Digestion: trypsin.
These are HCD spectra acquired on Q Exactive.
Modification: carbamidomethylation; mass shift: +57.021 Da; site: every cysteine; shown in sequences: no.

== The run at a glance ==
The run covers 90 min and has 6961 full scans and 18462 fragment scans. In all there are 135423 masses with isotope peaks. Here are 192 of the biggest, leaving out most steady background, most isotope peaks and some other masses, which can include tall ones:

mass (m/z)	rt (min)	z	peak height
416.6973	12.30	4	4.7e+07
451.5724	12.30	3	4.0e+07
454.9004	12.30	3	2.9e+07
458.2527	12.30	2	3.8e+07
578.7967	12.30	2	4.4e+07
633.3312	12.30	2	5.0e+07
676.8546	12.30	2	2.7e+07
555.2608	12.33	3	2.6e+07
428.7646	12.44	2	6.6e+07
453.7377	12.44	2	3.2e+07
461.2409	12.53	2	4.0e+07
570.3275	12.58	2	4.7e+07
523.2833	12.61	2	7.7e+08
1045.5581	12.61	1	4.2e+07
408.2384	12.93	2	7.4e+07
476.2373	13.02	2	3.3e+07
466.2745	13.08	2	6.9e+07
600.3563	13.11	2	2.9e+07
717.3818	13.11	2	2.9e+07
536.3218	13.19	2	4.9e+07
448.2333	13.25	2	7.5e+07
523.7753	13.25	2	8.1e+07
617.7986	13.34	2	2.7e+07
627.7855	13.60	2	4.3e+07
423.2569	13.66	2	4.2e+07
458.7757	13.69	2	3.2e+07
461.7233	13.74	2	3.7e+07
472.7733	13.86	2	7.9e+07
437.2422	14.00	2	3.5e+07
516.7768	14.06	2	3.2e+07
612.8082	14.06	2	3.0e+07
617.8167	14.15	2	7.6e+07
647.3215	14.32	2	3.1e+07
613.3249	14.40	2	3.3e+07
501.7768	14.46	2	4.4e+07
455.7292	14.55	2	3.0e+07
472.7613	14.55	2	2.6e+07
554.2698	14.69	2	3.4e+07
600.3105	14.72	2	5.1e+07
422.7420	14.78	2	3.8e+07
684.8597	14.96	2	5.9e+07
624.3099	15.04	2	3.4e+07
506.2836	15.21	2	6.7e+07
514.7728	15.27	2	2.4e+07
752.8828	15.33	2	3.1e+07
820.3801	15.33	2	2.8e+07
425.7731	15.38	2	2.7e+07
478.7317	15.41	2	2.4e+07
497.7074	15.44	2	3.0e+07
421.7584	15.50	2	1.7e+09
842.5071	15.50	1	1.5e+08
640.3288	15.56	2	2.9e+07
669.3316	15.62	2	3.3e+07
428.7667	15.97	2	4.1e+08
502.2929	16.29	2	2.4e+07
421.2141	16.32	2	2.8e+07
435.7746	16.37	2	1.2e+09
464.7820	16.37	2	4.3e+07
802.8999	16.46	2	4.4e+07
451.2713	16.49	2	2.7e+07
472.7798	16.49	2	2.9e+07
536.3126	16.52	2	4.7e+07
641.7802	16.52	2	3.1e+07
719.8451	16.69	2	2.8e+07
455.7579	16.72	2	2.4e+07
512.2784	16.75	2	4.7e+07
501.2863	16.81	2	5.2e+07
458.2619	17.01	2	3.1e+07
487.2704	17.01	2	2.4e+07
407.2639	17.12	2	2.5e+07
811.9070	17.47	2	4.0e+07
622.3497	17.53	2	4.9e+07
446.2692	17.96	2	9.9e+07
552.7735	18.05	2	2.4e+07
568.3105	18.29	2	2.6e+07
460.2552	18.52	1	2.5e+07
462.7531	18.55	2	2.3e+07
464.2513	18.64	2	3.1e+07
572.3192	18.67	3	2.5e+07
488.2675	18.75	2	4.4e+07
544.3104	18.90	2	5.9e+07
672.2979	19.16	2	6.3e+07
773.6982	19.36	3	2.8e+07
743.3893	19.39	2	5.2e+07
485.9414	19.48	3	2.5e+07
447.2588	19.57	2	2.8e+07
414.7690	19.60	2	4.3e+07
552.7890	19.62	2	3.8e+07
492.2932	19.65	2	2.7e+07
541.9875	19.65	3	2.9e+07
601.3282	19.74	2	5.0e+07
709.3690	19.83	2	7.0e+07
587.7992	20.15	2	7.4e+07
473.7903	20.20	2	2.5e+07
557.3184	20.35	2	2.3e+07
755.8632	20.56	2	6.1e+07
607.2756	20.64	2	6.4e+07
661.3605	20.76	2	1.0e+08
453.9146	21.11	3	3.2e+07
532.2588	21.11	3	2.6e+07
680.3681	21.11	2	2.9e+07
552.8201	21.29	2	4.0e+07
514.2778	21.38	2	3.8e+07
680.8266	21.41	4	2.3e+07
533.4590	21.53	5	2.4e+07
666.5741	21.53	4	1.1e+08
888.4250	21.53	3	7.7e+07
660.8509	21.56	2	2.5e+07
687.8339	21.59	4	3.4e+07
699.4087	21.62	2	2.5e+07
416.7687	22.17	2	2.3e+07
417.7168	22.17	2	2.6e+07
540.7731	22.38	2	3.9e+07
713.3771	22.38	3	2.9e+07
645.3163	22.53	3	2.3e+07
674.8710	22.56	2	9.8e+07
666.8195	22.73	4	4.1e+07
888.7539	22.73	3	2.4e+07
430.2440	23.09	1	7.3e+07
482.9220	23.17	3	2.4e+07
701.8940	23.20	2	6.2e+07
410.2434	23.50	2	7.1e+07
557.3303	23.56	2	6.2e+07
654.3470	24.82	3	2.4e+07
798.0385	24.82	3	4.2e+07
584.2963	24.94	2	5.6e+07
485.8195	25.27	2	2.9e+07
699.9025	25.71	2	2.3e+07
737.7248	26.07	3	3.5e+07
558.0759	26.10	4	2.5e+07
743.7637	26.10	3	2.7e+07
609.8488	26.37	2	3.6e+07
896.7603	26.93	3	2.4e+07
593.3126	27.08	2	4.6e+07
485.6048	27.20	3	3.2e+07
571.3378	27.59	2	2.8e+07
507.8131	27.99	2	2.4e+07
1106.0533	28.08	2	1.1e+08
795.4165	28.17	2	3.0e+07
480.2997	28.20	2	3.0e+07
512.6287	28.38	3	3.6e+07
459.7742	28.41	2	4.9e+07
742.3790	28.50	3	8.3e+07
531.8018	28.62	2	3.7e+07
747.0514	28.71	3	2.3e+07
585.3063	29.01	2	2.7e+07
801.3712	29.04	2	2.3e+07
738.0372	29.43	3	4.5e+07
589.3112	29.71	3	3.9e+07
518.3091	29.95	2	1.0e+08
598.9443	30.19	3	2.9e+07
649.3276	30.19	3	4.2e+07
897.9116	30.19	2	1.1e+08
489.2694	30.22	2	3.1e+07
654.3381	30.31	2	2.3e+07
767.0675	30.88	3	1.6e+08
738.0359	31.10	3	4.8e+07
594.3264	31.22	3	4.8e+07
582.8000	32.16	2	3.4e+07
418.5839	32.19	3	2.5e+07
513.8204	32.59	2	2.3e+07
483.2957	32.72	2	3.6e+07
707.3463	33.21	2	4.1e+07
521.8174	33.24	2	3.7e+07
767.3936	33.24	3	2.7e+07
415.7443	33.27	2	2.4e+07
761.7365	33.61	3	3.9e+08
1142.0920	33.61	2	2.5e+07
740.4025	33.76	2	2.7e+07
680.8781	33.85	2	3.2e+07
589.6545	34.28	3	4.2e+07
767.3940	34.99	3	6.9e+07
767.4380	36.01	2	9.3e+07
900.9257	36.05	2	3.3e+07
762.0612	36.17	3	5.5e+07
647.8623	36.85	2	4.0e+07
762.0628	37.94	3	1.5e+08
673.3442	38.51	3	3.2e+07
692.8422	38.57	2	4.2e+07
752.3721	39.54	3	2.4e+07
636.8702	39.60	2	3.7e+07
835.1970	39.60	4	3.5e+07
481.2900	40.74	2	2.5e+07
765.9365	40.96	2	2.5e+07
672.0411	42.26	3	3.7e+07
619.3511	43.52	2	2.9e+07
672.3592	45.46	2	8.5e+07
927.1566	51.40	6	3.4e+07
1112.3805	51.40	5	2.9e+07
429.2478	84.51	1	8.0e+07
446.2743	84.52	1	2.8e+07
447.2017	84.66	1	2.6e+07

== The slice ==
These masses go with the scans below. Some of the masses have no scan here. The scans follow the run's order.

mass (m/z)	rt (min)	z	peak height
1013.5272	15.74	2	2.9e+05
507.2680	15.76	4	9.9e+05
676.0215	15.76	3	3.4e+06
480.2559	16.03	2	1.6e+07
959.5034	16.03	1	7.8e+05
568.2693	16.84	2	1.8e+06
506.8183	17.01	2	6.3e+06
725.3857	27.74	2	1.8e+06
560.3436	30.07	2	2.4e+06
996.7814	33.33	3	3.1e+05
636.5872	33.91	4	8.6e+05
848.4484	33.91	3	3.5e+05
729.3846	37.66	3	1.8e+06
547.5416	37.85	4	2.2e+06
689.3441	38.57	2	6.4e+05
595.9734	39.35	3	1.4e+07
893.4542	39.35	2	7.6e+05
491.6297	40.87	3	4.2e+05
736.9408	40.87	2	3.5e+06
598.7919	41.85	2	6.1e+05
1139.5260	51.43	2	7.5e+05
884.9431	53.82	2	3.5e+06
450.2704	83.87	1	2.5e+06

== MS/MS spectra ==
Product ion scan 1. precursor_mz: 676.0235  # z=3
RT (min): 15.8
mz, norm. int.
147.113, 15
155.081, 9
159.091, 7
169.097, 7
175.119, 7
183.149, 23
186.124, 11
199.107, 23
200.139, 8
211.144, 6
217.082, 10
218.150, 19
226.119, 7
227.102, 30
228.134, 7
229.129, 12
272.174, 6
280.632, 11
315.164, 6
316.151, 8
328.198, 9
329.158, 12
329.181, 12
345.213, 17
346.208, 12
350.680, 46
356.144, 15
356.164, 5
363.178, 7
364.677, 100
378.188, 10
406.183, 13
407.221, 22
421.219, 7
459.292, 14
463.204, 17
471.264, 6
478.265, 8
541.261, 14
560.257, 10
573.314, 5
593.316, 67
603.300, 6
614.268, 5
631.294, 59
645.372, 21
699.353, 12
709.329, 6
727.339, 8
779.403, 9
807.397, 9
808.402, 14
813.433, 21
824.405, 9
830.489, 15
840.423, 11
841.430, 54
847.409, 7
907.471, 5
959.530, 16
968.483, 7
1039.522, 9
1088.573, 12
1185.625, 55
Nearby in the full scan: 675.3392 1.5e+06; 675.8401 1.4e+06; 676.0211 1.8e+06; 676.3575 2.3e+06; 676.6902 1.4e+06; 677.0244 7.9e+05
Identified fragments: y1 +K at 147.113, y2 +A at 218.150, y3 +Q at 346.208, y4 +I at 459.292, y5 +W at 645.372, y7 +GK at 830.489, y8 +E at 959.530, y9 +E at 1088.573, y10 +P at 1185.625, y10(2+) at 593.316, b2 +GP at 155.081, b4 +NH at 406.183, b5 +G at 463.204, b6 +P at 560.257, b6(2+) at 280.632, b7 +A at 631.294, b7(2+) at 316.151, b8(2+) +P at 364.677, b9 +I at 841.430, b9(2+) at 421.219, y2-18 at 200.139, y3-18 at 328.198, y3-17 at 329.181, y8-18(2+) at 471.264, b7-17 at 614.268, b8-17(2+) at 356.164, b9-17 at 824.405, a4 at 378.188, a7 at 603.300, a9 at 813.433, int PA at 169.097, int PI-28 at 183.149, int GK at 186.124, int PE-28 at 199.107, int PI at 211.144, int GPA at 226.119, int PE at 227.102, int EGK at 315.164, int PEE at 356.144, int HGPA at 363.178, int PEEGK at 541.261, int PEEGKW at 727.339, imm(W) at 159.091
Possible peptides:
1. GPNHGPAPIPEEGKWIQAK (secure)

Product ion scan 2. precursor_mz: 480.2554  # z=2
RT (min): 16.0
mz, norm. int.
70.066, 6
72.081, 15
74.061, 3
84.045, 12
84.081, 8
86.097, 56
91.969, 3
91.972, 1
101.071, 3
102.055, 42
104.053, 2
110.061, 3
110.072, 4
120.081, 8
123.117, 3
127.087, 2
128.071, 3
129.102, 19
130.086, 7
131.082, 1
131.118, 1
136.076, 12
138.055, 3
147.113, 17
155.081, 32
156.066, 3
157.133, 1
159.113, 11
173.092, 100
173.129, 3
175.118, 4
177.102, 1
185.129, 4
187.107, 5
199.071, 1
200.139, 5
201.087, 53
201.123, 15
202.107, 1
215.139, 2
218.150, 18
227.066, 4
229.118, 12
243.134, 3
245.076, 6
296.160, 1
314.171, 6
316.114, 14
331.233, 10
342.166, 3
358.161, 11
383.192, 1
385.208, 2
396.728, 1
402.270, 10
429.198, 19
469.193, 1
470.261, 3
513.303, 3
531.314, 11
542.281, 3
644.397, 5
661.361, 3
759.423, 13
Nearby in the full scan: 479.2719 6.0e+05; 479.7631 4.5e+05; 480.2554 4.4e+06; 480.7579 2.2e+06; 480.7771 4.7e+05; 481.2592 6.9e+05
Identified fragments: y1 +K at 147.113, y2 +A at 218.150, y3 +L at 331.233, y4 +A at 402.270, y5 +E at 531.314, y6 +I at 644.397, y7 +D at 759.423, b2 +AE at 201.087, b3 +D at 316.114, b4 +I at 429.198, y1-18 at 129.102, y1-17 at 130.086, y2-18 at 200.139, y2-17 at 201.123, y5-18 at 513.303, a2 at 173.092, int AL-28 at 157.133, int AL at 185.129, int IE-28 at 215.139, int ED-18 at 227.066, int DI at 229.118, int IE at 243.134, int ED at 245.076, int IEA-18 at 296.160, int IEA at 314.171, int EDI at 358.161, int EALA at 385.208, imm(E-18) at 84.045, imm(K-17) at 84.081, imm(L/I) at 86.097, imm(E) at 102.055
Possible peptides:
1. AEDIEALAK (secure)

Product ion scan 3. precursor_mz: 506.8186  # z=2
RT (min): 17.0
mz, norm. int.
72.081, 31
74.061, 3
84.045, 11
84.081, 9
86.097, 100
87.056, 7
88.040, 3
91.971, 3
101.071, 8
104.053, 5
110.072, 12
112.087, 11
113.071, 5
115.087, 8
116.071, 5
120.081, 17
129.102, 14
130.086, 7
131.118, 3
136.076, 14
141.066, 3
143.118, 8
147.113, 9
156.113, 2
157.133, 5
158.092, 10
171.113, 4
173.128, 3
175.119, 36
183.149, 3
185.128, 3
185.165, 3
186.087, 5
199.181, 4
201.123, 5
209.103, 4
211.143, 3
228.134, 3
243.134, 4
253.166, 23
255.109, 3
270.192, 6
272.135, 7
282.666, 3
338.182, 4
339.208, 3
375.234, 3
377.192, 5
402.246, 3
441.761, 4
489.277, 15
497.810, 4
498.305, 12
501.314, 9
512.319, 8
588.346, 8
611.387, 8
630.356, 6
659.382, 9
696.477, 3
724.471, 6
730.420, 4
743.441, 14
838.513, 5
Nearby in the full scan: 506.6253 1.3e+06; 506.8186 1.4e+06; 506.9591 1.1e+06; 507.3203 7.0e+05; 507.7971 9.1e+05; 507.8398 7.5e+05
Identified fragments: nothing assigned
Possible peptides: no reliable match

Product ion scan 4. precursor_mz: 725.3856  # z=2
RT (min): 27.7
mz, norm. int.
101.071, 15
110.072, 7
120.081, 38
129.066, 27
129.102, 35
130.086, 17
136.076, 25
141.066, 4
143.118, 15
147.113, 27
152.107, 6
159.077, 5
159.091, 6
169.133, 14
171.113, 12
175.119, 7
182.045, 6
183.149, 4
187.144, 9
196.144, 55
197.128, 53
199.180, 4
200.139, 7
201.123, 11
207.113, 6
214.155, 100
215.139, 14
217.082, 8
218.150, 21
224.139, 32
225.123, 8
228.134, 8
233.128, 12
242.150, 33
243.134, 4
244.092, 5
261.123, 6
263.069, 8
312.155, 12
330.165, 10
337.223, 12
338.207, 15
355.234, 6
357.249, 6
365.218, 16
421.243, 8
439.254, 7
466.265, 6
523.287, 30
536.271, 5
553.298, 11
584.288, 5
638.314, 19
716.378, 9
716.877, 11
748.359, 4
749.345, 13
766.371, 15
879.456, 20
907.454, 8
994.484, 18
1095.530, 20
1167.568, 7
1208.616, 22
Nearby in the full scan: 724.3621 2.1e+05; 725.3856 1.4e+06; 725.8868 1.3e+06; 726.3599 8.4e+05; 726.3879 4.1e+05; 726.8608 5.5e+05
Identified fragments: y1 +K at 147.113, y5 at 638.314, y6 +Q at 766.371, y7 +I at 879.456, y9 +ES at 1095.530, y10 +I at 1208.616, b2 +QI at 242.150, b3 +I at 355.234, y1-18 at 129.102, y1-17 at 130.086, y6-17 at 749.345, b2-18 at 224.139, b2-17 at 225.123, b3-18 at 337.223, b3-17 at 338.207, b4-18 at 466.265, b5-18 at 553.298, a1 at 101.071, a2 at 214.155, parent-18(2+) at 716.378, parent-17(2+) at 716.877, int SI at 201.123, int IE-28 at 215.139, int ES at 217.082, int IE at 243.134, int IES-18 at 312.155, int IES at 330.165
Possible peptides:
1. QIIESIQGM(ox)MRK (favoured)
2. QIIESIQGMM(ox)RK (outside chance)

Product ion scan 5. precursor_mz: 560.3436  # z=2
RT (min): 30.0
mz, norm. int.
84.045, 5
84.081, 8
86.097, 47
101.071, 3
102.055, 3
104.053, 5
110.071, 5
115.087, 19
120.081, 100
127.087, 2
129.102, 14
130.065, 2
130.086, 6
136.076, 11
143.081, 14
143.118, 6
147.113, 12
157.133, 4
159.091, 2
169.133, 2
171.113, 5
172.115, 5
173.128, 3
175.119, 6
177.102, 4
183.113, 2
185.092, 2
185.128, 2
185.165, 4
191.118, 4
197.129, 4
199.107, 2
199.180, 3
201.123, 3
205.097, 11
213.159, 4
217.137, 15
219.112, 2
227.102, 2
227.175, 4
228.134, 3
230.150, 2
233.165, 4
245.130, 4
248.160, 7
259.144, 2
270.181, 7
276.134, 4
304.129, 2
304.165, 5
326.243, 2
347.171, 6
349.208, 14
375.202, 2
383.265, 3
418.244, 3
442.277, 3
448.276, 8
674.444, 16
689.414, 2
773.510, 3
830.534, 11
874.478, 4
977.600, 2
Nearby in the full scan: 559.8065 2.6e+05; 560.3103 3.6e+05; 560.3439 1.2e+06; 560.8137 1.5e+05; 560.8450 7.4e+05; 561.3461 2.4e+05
Identified fragments: y1 +K at 147.113, y2 +T at 248.160, y3 +T at 349.208, y4 +V at 448.276, y6 +IL at 674.444, y7 +V at 773.510, y8 +G at 830.534, y9 +F at 977.600, b2 +AA at 143.081, b4 +FG at 347.171, y1-18 at 129.102, y1-17 at 130.086, y2-18 at 230.150, a2 at 115.087, int VT-28 at 173.128, int FG-28 at 177.102, int VT-18 at 183.113, int VI-28 at 185.165, int AF-28 at 191.118, int IL-28 at 199.180, int VT at 201.123, int FG at 205.097, int VI at 213.159, int AF at 219.112, int IL at 227.175, int GVI at 270.181, int AFG at 276.134, int FGV at 304.165, int VIL at 326.243, int AFGV at 375.202, int GVIL at 383.265, imm(K-17) at 84.081, imm(L/I) at 86.097, imm(F) at 120.081
Possible peptides:
1. AAFGVILVTTK (secure)

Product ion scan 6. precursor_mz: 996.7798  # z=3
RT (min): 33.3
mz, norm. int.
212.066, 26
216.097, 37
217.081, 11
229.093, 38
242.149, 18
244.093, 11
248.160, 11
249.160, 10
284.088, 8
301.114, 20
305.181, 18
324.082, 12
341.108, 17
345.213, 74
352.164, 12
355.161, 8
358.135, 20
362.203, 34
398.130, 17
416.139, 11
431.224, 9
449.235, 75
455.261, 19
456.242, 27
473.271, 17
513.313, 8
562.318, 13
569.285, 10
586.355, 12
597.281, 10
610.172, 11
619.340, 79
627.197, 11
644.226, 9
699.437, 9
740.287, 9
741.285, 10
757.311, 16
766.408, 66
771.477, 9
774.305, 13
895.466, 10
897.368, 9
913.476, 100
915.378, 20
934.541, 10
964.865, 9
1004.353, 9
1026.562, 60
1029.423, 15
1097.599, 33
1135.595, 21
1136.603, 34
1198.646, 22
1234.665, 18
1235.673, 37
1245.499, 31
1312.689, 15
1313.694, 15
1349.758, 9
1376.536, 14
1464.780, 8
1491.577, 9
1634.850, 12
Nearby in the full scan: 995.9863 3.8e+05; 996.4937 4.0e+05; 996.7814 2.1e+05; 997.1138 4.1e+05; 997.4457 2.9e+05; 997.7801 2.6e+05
Identified fragments: y3 +TGK at 305.181, y4 +G at 362.203, y5 +S at 449.235, y6 +L at 562.318, y7 +G at 619.340, y8 +F at 766.408, y9 +F at 913.476, y10 +L at 1026.562, y11 +A at 1097.599, y12 +T at 1198.646, y13 +N at 1312.689, b3 +GIA at 242.149, b6 +SMH at 597.281, b7 +C at 757.311, b9 +SA at 915.378, b10 +N at 1029.423, b12 +TD at 1245.499, b13 +M at 1376.536, b15(2+) +NG at 774.305, y5-18 at 431.224, y9-18 at 895.466, b9-18 at 897.368, a6 at 569.285, int NT at 216.097, int TD at 217.081, int EN at 244.093, int NGE at 301.114, int FFG at 352.164, y13 M+1 at 1313.694
Possible peptides:
1. GIASMHCSANTDMNGENTALFFGLSGTGK (secure)

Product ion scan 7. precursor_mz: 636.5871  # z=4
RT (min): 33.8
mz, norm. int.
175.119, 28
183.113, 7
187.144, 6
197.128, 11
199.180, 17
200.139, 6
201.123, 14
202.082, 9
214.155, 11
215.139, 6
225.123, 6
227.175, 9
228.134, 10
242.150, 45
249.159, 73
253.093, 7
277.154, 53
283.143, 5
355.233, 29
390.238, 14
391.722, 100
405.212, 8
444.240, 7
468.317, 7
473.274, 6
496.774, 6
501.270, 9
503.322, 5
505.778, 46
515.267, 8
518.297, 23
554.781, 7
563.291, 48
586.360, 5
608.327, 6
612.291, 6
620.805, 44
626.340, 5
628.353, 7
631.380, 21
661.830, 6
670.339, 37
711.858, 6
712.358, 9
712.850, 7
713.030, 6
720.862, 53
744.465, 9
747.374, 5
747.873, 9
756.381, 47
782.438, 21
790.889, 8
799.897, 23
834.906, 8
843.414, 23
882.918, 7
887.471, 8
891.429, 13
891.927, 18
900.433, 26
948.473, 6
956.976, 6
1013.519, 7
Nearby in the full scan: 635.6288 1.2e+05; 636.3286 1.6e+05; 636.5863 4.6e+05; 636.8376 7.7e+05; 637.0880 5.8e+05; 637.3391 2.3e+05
Identified fragments: y1 +R at 175.119, y6 at 782.438, y6(2+) at 391.722, y8(2+) +ID at 505.778, y9(2+) +D at 563.291, y10(2+) +D at 620.805, y11(2+) +V at 670.339, y12(2+) +T at 720.862, y13(2+) +A at 756.381, y14(2+) +S at 799.897, y15(2+) +S at 843.414, y16(2+) +N at 900.433, y17(2+) +I at 956.976, y18(2+) +L at 1013.519, b2 +YL at 277.154, b3 +I at 390.238, b4 +Q at 518.297, b5 +L at 631.380, b6 +I at 744.465, y4-17 at 515.267, y5-17 at 628.353, y8-18(2+) at 496.774, y9-17(2+) at 554.781, y10-17(2+) at 612.291, y11-17(2+) at 661.830, y12-18(2+) at 711.858, y13-18(2+) at 747.374, y13-17(2+) at 747.873, y14-18(2+) at 790.889, y15-17(2+) at 834.906, y16-18(2+) at 891.429, y16-17(2+) at 891.927, b4-17 at 501.270, a2 at 249.159, int TV-18 at 183.113, int LI-28 at 199.180, int IN-28 at 200.139, int TV at 201.123, int NS at 202.082, int IQ-28 at 214.155, int LI at 227.175, int IN at 228.134, int IQ at 242.150, int DH at 253.093, int LIQ at 355.233, int LIQL at 468.317, y12-18(2+) M+1 at 712.358
Possible peptides:
1. YLIQLINSSATVDDIDHLSNRR (secure)

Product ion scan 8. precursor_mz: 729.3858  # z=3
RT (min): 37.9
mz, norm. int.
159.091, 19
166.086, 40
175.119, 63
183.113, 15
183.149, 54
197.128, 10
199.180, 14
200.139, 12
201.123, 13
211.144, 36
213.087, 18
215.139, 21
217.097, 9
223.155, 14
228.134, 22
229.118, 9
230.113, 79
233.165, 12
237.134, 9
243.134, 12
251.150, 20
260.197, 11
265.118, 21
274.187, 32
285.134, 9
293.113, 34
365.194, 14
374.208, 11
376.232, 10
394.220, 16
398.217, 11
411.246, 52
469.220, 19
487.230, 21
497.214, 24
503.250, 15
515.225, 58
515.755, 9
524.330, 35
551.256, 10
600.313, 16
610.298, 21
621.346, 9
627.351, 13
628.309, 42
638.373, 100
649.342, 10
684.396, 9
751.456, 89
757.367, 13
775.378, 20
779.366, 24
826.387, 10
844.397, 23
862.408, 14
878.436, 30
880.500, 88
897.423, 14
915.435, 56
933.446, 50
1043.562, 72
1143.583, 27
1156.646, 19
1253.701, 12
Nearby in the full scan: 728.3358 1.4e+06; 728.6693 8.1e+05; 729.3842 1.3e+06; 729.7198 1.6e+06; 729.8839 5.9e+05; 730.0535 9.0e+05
Identified fragments: y1 +R at 175.119, y2 +V at 274.187, y3 +H at 411.246, y4 +L at 524.330, y5 +N at 638.373, y6 +I at 751.456, y6(2+) at 376.232, y7 +E at 880.500, y8 +Y at 1043.562, y9 +L at 1156.646, y10 +P at 1253.701, y10(2+) at 627.351, b4 at 515.225, b5 +I at 628.309, b6 +F at 775.378, b7 +S at 862.408, b8 +A at 933.446, b9(2+) +P at 515.755, b10 +L at 1143.583, y3-17 at 394.220, y5-17 at 621.346, b2-18 at 213.087, b4-18 at 497.214, b5-18 at 610.298, b6-18 at 757.367, b7-18 at 844.397, b8-18 at 915.435, a4 at 487.230, a5 at 600.313, int PL-28 at 183.149, int IN-28 at 200.139, int PL at 211.144, int EI-28 at 215.139, int HI-28 at 223.155, int IN at 228.134, int HV at 237.134, int EI at 243.134, int HI at 251.150, int YE-28 at 265.118, int FH at 285.134, int YE at 293.113, int NLH at 365.194, int PLY at 374.208, int FHI at 398.217, int PLYE at 503.250
Possible peptides:
1. ETFHIFSAPLYEINLHVR (secure)

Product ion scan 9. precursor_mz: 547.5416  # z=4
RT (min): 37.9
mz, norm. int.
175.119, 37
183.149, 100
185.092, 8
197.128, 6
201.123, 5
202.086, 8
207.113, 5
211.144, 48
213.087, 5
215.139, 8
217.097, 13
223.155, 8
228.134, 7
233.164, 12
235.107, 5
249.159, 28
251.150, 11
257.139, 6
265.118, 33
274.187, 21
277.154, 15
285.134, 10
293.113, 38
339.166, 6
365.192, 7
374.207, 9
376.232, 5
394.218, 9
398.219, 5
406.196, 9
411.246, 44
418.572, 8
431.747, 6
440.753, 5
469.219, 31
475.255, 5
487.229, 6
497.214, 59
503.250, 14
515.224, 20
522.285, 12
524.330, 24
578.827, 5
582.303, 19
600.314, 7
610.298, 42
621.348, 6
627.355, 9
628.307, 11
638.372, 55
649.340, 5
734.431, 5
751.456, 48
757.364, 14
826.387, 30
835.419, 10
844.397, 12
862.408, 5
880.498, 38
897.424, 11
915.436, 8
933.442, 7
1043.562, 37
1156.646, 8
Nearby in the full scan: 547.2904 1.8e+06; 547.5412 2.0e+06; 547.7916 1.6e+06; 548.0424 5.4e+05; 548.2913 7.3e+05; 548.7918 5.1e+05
Identified fragments: y1 +R at 175.119, y2 +V at 274.187, y3 +H at 411.246, y4 +L at 524.330, y5 +N at 638.372, y6 +I at 751.456, y6(2+) at 376.232, y7 +E at 880.498, y7(2+) at 440.753, y8 +Y at 1043.562, y8(2+) at 522.285, y9 +L at 1156.646, y9(2+) at 578.827, y10(2+) +P at 627.355, y10(3+) at 418.572, b4 at 515.224, b5 +I at 628.307, b7 +FS at 862.408, b8 +A at 933.442, y3-17 at 394.218, y5-17 at 621.348, y6-17 at 734.431, y7-18(2+) at 431.747, b2-18 at 213.087, b4-18 at 497.214, b5-18 at 610.298, b6-18 at 757.364, b7-18 at 844.397, b8-18 at 915.436, a4 at 487.229, a5 at 600.314, int PL-28 at 183.149, int FS-28 at 207.113, int PL at 211.144, int FS-18 at 217.097, int HI-28 at 223.155, int IN at 228.134, int FS at 235.107, int LY-28 at 249.159, int HI at 251.150, int FH-28 at 257.139, int YE-28 at 265.118, int LY at 277.154, int FH at 285.134, int YE at 293.113, int NLH at 365.192, int PLY at 374.207, int FHI at 398.219, int LYE at 406.196, int PLYE at 503.250
Possible peptides:
1. ETFHIFSAPLYEINLHVR selected as M+1 (secure)

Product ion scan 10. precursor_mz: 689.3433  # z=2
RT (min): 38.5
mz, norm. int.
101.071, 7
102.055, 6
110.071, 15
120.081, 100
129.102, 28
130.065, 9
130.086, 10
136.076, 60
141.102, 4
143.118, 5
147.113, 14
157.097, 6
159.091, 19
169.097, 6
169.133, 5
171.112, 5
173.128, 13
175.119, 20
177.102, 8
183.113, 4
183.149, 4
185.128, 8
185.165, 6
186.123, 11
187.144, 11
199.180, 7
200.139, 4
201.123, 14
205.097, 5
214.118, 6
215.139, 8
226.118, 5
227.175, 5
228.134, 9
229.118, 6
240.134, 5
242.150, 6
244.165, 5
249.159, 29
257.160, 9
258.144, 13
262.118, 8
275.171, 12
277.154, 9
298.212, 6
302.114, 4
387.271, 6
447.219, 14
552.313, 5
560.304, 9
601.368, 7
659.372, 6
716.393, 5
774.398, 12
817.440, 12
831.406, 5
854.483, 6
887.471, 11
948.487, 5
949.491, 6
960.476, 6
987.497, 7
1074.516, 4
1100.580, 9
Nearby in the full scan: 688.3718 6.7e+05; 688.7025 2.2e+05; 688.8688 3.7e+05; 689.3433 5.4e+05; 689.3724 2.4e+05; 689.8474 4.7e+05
Identified fragments: y1 +K at 147.113, y2 +Q at 275.171, y4 +GN(deam) at 447.219, y5 +L at 560.304, y6 +V at 659.372, y7 +D at 774.398, y8 +W at 960.476, y9 +N at 1074.516, b2 +VG at 157.097, y1-17 at 130.086, y2-18 at 257.160, y2-17 at 258.144, a2 at 129.102, imm(Q) at 101.071, imm(F) at 120.081, imm(W) at 159.091
Possible peptides:
1. VGFNWDVLGN(deam)QK (secure)

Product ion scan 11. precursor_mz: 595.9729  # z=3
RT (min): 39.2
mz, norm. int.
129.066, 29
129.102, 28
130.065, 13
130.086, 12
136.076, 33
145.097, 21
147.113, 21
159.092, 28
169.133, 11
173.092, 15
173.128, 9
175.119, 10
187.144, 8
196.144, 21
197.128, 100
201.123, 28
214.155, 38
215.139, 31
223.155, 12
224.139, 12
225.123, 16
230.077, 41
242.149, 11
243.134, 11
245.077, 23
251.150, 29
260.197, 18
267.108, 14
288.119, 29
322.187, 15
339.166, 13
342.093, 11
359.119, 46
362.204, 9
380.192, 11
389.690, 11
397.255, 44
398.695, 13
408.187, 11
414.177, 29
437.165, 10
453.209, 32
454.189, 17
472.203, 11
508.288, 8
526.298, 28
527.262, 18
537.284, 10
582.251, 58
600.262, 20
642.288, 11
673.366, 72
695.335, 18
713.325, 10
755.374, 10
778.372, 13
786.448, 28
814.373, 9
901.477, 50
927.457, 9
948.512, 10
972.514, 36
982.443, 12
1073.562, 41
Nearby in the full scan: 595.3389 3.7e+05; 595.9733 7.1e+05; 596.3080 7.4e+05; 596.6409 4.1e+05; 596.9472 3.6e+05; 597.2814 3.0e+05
Identified fragments: y1 +K at 147.113, y2 +L at 260.197, y3 +H at 397.255, y4 +E at 526.298, y5 +F at 673.366, y6 +I at 786.448, y7 +D at 901.477, y8 +A at 972.514, y9 +T at 1073.562, y9(2+) at 537.284, b2 +QI at 242.149, b5 +NDE at 600.262, y1-18 at 129.102, y1-17 at 130.086, y4-18 at 508.288, b2-18 at 224.139, b2-17 at 225.123, b3-17 at 339.166, b4-18 at 453.209, b4-17 at 454.189, b5-18 at 582.251, b6-18 at 695.335, b9-18 at 982.443, a2 at 214.155, int TA-28 at 145.097, int TA at 173.092, int IT-28 at 187.144, int IT-18 at 197.128, int IT at 215.139, int HL-28 at 223.155, int ND at 230.077, int EI at 243.134, int DE at 245.077, int HL at 251.150, int EH at 267.108, int TAD at 288.119, int NDE at 359.119, int EHL at 380.192, int FEH at 414.177, int INDE at 472.203, int IFEH at 527.262
Possible peptides:
1. QINDEITADIFEHLK (secure)

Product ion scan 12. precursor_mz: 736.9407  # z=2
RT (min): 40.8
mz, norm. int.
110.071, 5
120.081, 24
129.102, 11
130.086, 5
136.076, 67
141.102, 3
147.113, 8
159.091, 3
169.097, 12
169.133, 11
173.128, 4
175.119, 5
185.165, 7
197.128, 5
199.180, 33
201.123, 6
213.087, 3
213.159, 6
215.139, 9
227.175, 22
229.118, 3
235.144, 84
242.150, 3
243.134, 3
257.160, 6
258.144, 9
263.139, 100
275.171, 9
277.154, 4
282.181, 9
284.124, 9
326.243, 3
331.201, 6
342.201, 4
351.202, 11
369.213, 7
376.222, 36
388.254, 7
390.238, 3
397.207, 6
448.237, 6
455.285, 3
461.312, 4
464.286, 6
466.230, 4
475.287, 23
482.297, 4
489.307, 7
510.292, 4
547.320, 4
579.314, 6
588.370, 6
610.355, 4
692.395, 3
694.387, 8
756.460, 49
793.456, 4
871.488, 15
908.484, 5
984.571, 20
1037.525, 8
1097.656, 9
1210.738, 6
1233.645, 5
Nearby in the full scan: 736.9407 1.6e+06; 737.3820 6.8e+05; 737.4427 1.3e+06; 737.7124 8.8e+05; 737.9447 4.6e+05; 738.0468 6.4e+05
Identified fragments: y1 +K at 147.113, y2 +Q at 275.171, y3 +I at 388.254, y4 +S at 475.287, y5 +I at 588.370, y7 +PA at 756.460, y8 +D at 871.488, y9 +L at 984.571, y10 +I at 1097.656, y11 +I at 1210.738, b2 +YV at 263.139, b3 +I at 376.222, b4 +I at 489.307, y1-18 at 129.102, y1-17 at 130.086, y2-18 at 257.160, y2-17 at 258.144, a2 at 235.144, a4 at 461.312, int PA-28 at 141.102, int PA at 169.097, int IS-28 at 173.128, int VI-28 at 185.165, int II-28 at 199.180, int IS at 201.123, int DP at 213.087, int VI at 213.159, int II at 227.175, int LD at 229.118, int IQ at 242.150, int PAI at 282.181, int DPA at 284.124, int VII at 326.243, int ILD at 342.201, int PAIS at 369.213, int LDPA at 397.207, int IILD at 455.285, int PAISI at 482.297, int PAISIQ at 610.355, imm(Y) at 136.076
Possible peptides:
1. YVIILDPAISIQK (secure)

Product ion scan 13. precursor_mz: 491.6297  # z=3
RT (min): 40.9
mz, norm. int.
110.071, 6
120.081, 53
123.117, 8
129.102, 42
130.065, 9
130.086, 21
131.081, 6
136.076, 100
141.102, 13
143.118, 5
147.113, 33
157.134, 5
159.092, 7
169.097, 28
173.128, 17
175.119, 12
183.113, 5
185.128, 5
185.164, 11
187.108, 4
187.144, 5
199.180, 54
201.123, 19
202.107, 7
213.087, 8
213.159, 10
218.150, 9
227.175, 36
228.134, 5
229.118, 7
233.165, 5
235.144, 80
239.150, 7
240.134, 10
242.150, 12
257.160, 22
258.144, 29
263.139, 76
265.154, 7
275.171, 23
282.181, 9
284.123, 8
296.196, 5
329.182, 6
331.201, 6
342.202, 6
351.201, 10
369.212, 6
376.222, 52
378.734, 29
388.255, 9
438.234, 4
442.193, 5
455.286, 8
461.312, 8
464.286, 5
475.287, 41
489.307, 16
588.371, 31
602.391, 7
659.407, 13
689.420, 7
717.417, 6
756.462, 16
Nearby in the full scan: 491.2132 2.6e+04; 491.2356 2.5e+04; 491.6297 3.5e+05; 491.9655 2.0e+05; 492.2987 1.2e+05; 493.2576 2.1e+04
Same neutral mass as scan 12, in a different charge state and at about the same time. Shared peaks include scan 12's b3, b4, y1, y2, y3, y4, y5 and y7.
Identified fragments: y1 +K at 147.113, y2 +Q at 275.171, y3 +I at 388.255, y4 +S at 475.287, y5 +I at 588.371, y6 +A at 659.407, y7 +P at 756.462, y7(2+) at 378.734, b2 +YV at 263.139, b3 +I at 376.222, b4 +I at 489.307, b5 +L at 602.391, b6 +D at 717.417, y1-18 at 129.102, y1-17 at 130.086, y2-18 at 257.160, y2-17 at 258.144, a2 at 235.144, a4 at 461.312, a6 at 689.420, int PA-28 at 141.102, int AI-28 at 157.134, int PA at 169.097, int IS-28 at 173.128, int IS-18 at 183.113, int AI at 185.128, int VI-28 at 185.164, int II-28 at 199.180, int IS at 201.123, int DP at 213.087, int VI at 213.159, int II at 227.175, int LD at 229.118, int IQ at 242.150, int PAI at 282.181, int DPA at 284.123, int SIQ at 329.182, int ILD at 342.202, int PAIS at 369.212, int IILD at 455.286, imm(Y) at 136.076
Possible peptides:
1. YVIILDPAISIQK (secure)

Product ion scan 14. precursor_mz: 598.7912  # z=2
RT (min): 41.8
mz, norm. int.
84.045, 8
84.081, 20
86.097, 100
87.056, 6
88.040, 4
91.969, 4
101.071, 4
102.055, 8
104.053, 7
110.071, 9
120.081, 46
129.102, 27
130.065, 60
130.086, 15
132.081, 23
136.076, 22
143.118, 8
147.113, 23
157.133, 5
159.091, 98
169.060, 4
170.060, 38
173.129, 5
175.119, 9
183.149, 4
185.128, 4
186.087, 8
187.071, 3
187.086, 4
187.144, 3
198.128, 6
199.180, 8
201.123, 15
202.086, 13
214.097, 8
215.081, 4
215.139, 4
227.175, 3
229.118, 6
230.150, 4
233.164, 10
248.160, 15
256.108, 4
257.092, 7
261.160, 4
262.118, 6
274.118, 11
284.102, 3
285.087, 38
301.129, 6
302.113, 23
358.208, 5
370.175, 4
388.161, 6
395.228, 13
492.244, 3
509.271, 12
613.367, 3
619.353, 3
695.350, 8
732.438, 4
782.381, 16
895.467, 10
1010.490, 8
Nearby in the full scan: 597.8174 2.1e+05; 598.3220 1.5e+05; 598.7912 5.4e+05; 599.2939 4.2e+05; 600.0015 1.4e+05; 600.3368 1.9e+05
Identified fragments: y1 +K at 147.113, y2 +T at 248.160, y3 +F at 395.228, y4 +N at 509.271, y5 +W at 695.350, y6 +S at 782.381, y7 +L at 895.467, y8 +D at 1010.490, b2 +WD at 302.113, y1-18 at 129.102, y1-17 at 130.086, y2-18 at 230.150, y4-17 at 492.244, b2-18 at 284.102, a2 at 274.118, int LS-28 at 173.129, int LS at 201.123, int DL at 229.118, int NF at 262.118, int WN at 301.129, int SWN at 388.161, imm(K-17) at 84.081, imm(L/I) at 86.097, imm(N) at 87.056, imm(D) at 88.040, imm(F) at 120.081, imm(W) at 159.091
Possible peptides:
1. WDLSWNFTK (secure)

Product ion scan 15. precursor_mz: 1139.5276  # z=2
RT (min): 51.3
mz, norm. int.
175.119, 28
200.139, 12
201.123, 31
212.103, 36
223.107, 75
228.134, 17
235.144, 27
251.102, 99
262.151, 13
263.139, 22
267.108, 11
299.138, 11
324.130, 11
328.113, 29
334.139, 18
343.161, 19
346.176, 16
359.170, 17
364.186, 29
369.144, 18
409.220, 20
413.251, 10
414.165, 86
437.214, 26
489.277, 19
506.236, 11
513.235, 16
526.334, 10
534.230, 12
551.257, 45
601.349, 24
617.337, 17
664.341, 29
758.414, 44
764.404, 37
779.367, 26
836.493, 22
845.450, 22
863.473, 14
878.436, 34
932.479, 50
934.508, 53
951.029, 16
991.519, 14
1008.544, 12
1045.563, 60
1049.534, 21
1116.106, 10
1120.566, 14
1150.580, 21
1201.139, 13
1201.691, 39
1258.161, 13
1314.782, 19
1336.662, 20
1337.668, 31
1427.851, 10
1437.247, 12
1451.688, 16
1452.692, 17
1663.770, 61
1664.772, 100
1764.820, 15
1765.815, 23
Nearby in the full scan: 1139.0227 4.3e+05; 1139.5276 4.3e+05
Identified fragments: y1 +R at 175.119, y4 +NSL at 489.277, y5 +Q at 617.337, y6 +F at 764.404, y7 +V at 863.473, y8 +A at 934.508, y9 +D at 1049.534, y10 +T at 1150.580, y11 +W at 1336.662, y12 +D at 1451.688, y14 +PD at 1663.770, y15 +T at 1764.820, b2 +SY at 251.102, b3 +Y at 414.165, b4 +V at 513.235, a2 at 223.107, int PDD at 328.113, int YVT-18 at 346.176, int YVT at 364.186, y11 M+1 at 1337.668, y12 M+1 at 1452.692, y14 M+1 at 1664.772, y15 M+1 at 1765.815
Possible peptides:
1. SYYVTPDDWTDAVFQNSLR selected as M+1 (secure)

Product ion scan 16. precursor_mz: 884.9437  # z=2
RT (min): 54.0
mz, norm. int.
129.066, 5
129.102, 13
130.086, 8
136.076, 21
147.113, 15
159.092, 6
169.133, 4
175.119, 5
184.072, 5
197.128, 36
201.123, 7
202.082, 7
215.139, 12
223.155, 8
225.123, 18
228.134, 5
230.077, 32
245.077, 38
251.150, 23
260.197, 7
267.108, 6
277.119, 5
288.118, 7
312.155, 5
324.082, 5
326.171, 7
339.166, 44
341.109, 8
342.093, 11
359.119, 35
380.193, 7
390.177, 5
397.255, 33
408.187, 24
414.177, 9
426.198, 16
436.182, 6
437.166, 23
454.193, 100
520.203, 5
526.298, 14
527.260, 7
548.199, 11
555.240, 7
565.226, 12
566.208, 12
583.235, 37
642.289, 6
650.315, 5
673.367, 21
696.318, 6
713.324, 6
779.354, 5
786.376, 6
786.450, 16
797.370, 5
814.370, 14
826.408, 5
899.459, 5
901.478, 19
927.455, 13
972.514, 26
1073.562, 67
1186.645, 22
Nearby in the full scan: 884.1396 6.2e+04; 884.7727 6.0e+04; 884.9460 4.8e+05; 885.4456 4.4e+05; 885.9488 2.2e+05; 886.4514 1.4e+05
Relative to scan 11, this peptide measures about 17.02 Da lighter. Recurring here: that scan's y2, y3, y4, y5, y6, y7, y8 and y9. Moved by the same mass: that scan's b2 to 225.123, b5 to 583.235.
Identified fragments: y1 +K at 147.113, y2 +L at 260.197, y3 +H at 397.255, y4 +E at 526.298, y5 +F at 673.367, y6 +I at 786.450, y7 +D at 901.478, y8 +A at 972.514, y9 +T at 1073.562, y10 +I at 1186.645, b2 +(pyro)-QI at 225.123, b3 +N at 339.166, b4 +D at 454.193, b5 +E at 583.235, b6 +I at 696.318, b7 +T at 797.370, y1-18 at 129.102, y1-17 at 130.086, b4-18 at 436.182, b4-17 at 437.166, b5-18 at 565.226, b5-17 at 566.208, b7-18 at 779.354, a2 at 197.128, a4 at 426.198, a5 at 555.240, int ND-28 at 202.082, int IT at 215.139, int HL-28 at 223.155, int IN at 228.134, int ND at 230.077, int DE at 245.077, int HL at 251.150, int EH at 267.108, int FE at 277.119, int TAD at 288.118, int NDE-18 at 341.109, int NDE at 359.119, int EHL at 380.193, int FEH at 414.177, int IFEH at 527.260
Possible peptides:
1. (pyro)-QINDEITADIFEHLK (secure)

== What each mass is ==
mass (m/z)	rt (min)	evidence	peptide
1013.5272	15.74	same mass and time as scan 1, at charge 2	GPNHGPAPIPEEGKWIQAK
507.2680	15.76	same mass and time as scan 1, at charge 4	GPNHGPAPIPEEGKWIQAK
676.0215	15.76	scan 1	GPNHGPAPIPEEGKWIQAK
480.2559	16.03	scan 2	AEDIEALAK
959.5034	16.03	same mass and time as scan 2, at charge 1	AEDIEALAK
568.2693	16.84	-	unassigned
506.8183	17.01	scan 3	unassigned
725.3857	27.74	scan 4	QIIESIQGM(ox)MRK (site uncertain)
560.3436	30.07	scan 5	AAFGVILVTTK
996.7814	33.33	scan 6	GIASMHCSANTDMNGENTALFFGLSGTGK
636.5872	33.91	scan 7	YLIQLINSSATVDDIDHLSNRR
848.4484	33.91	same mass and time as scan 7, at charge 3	YLIQLINSSATVDDIDHLSNRR
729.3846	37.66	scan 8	ETFHIFSAPLYEINLHVR
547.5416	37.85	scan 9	ETFHIFSAPLYEINLHVR selected as M+1
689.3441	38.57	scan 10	VGFNWDVLGN(deam)QK
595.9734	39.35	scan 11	QINDEITADIFEHLK
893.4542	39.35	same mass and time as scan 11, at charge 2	QINDEITADIFEHLK
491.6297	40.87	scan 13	YVIILDPAISIQK
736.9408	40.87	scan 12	YVIILDPAISIQK
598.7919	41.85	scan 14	WDLSWNFTK
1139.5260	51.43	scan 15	SYYVTPDDWTDAVFQNSLR selected as M+1
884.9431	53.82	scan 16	(pyro)-QINDEITADIFEHLK
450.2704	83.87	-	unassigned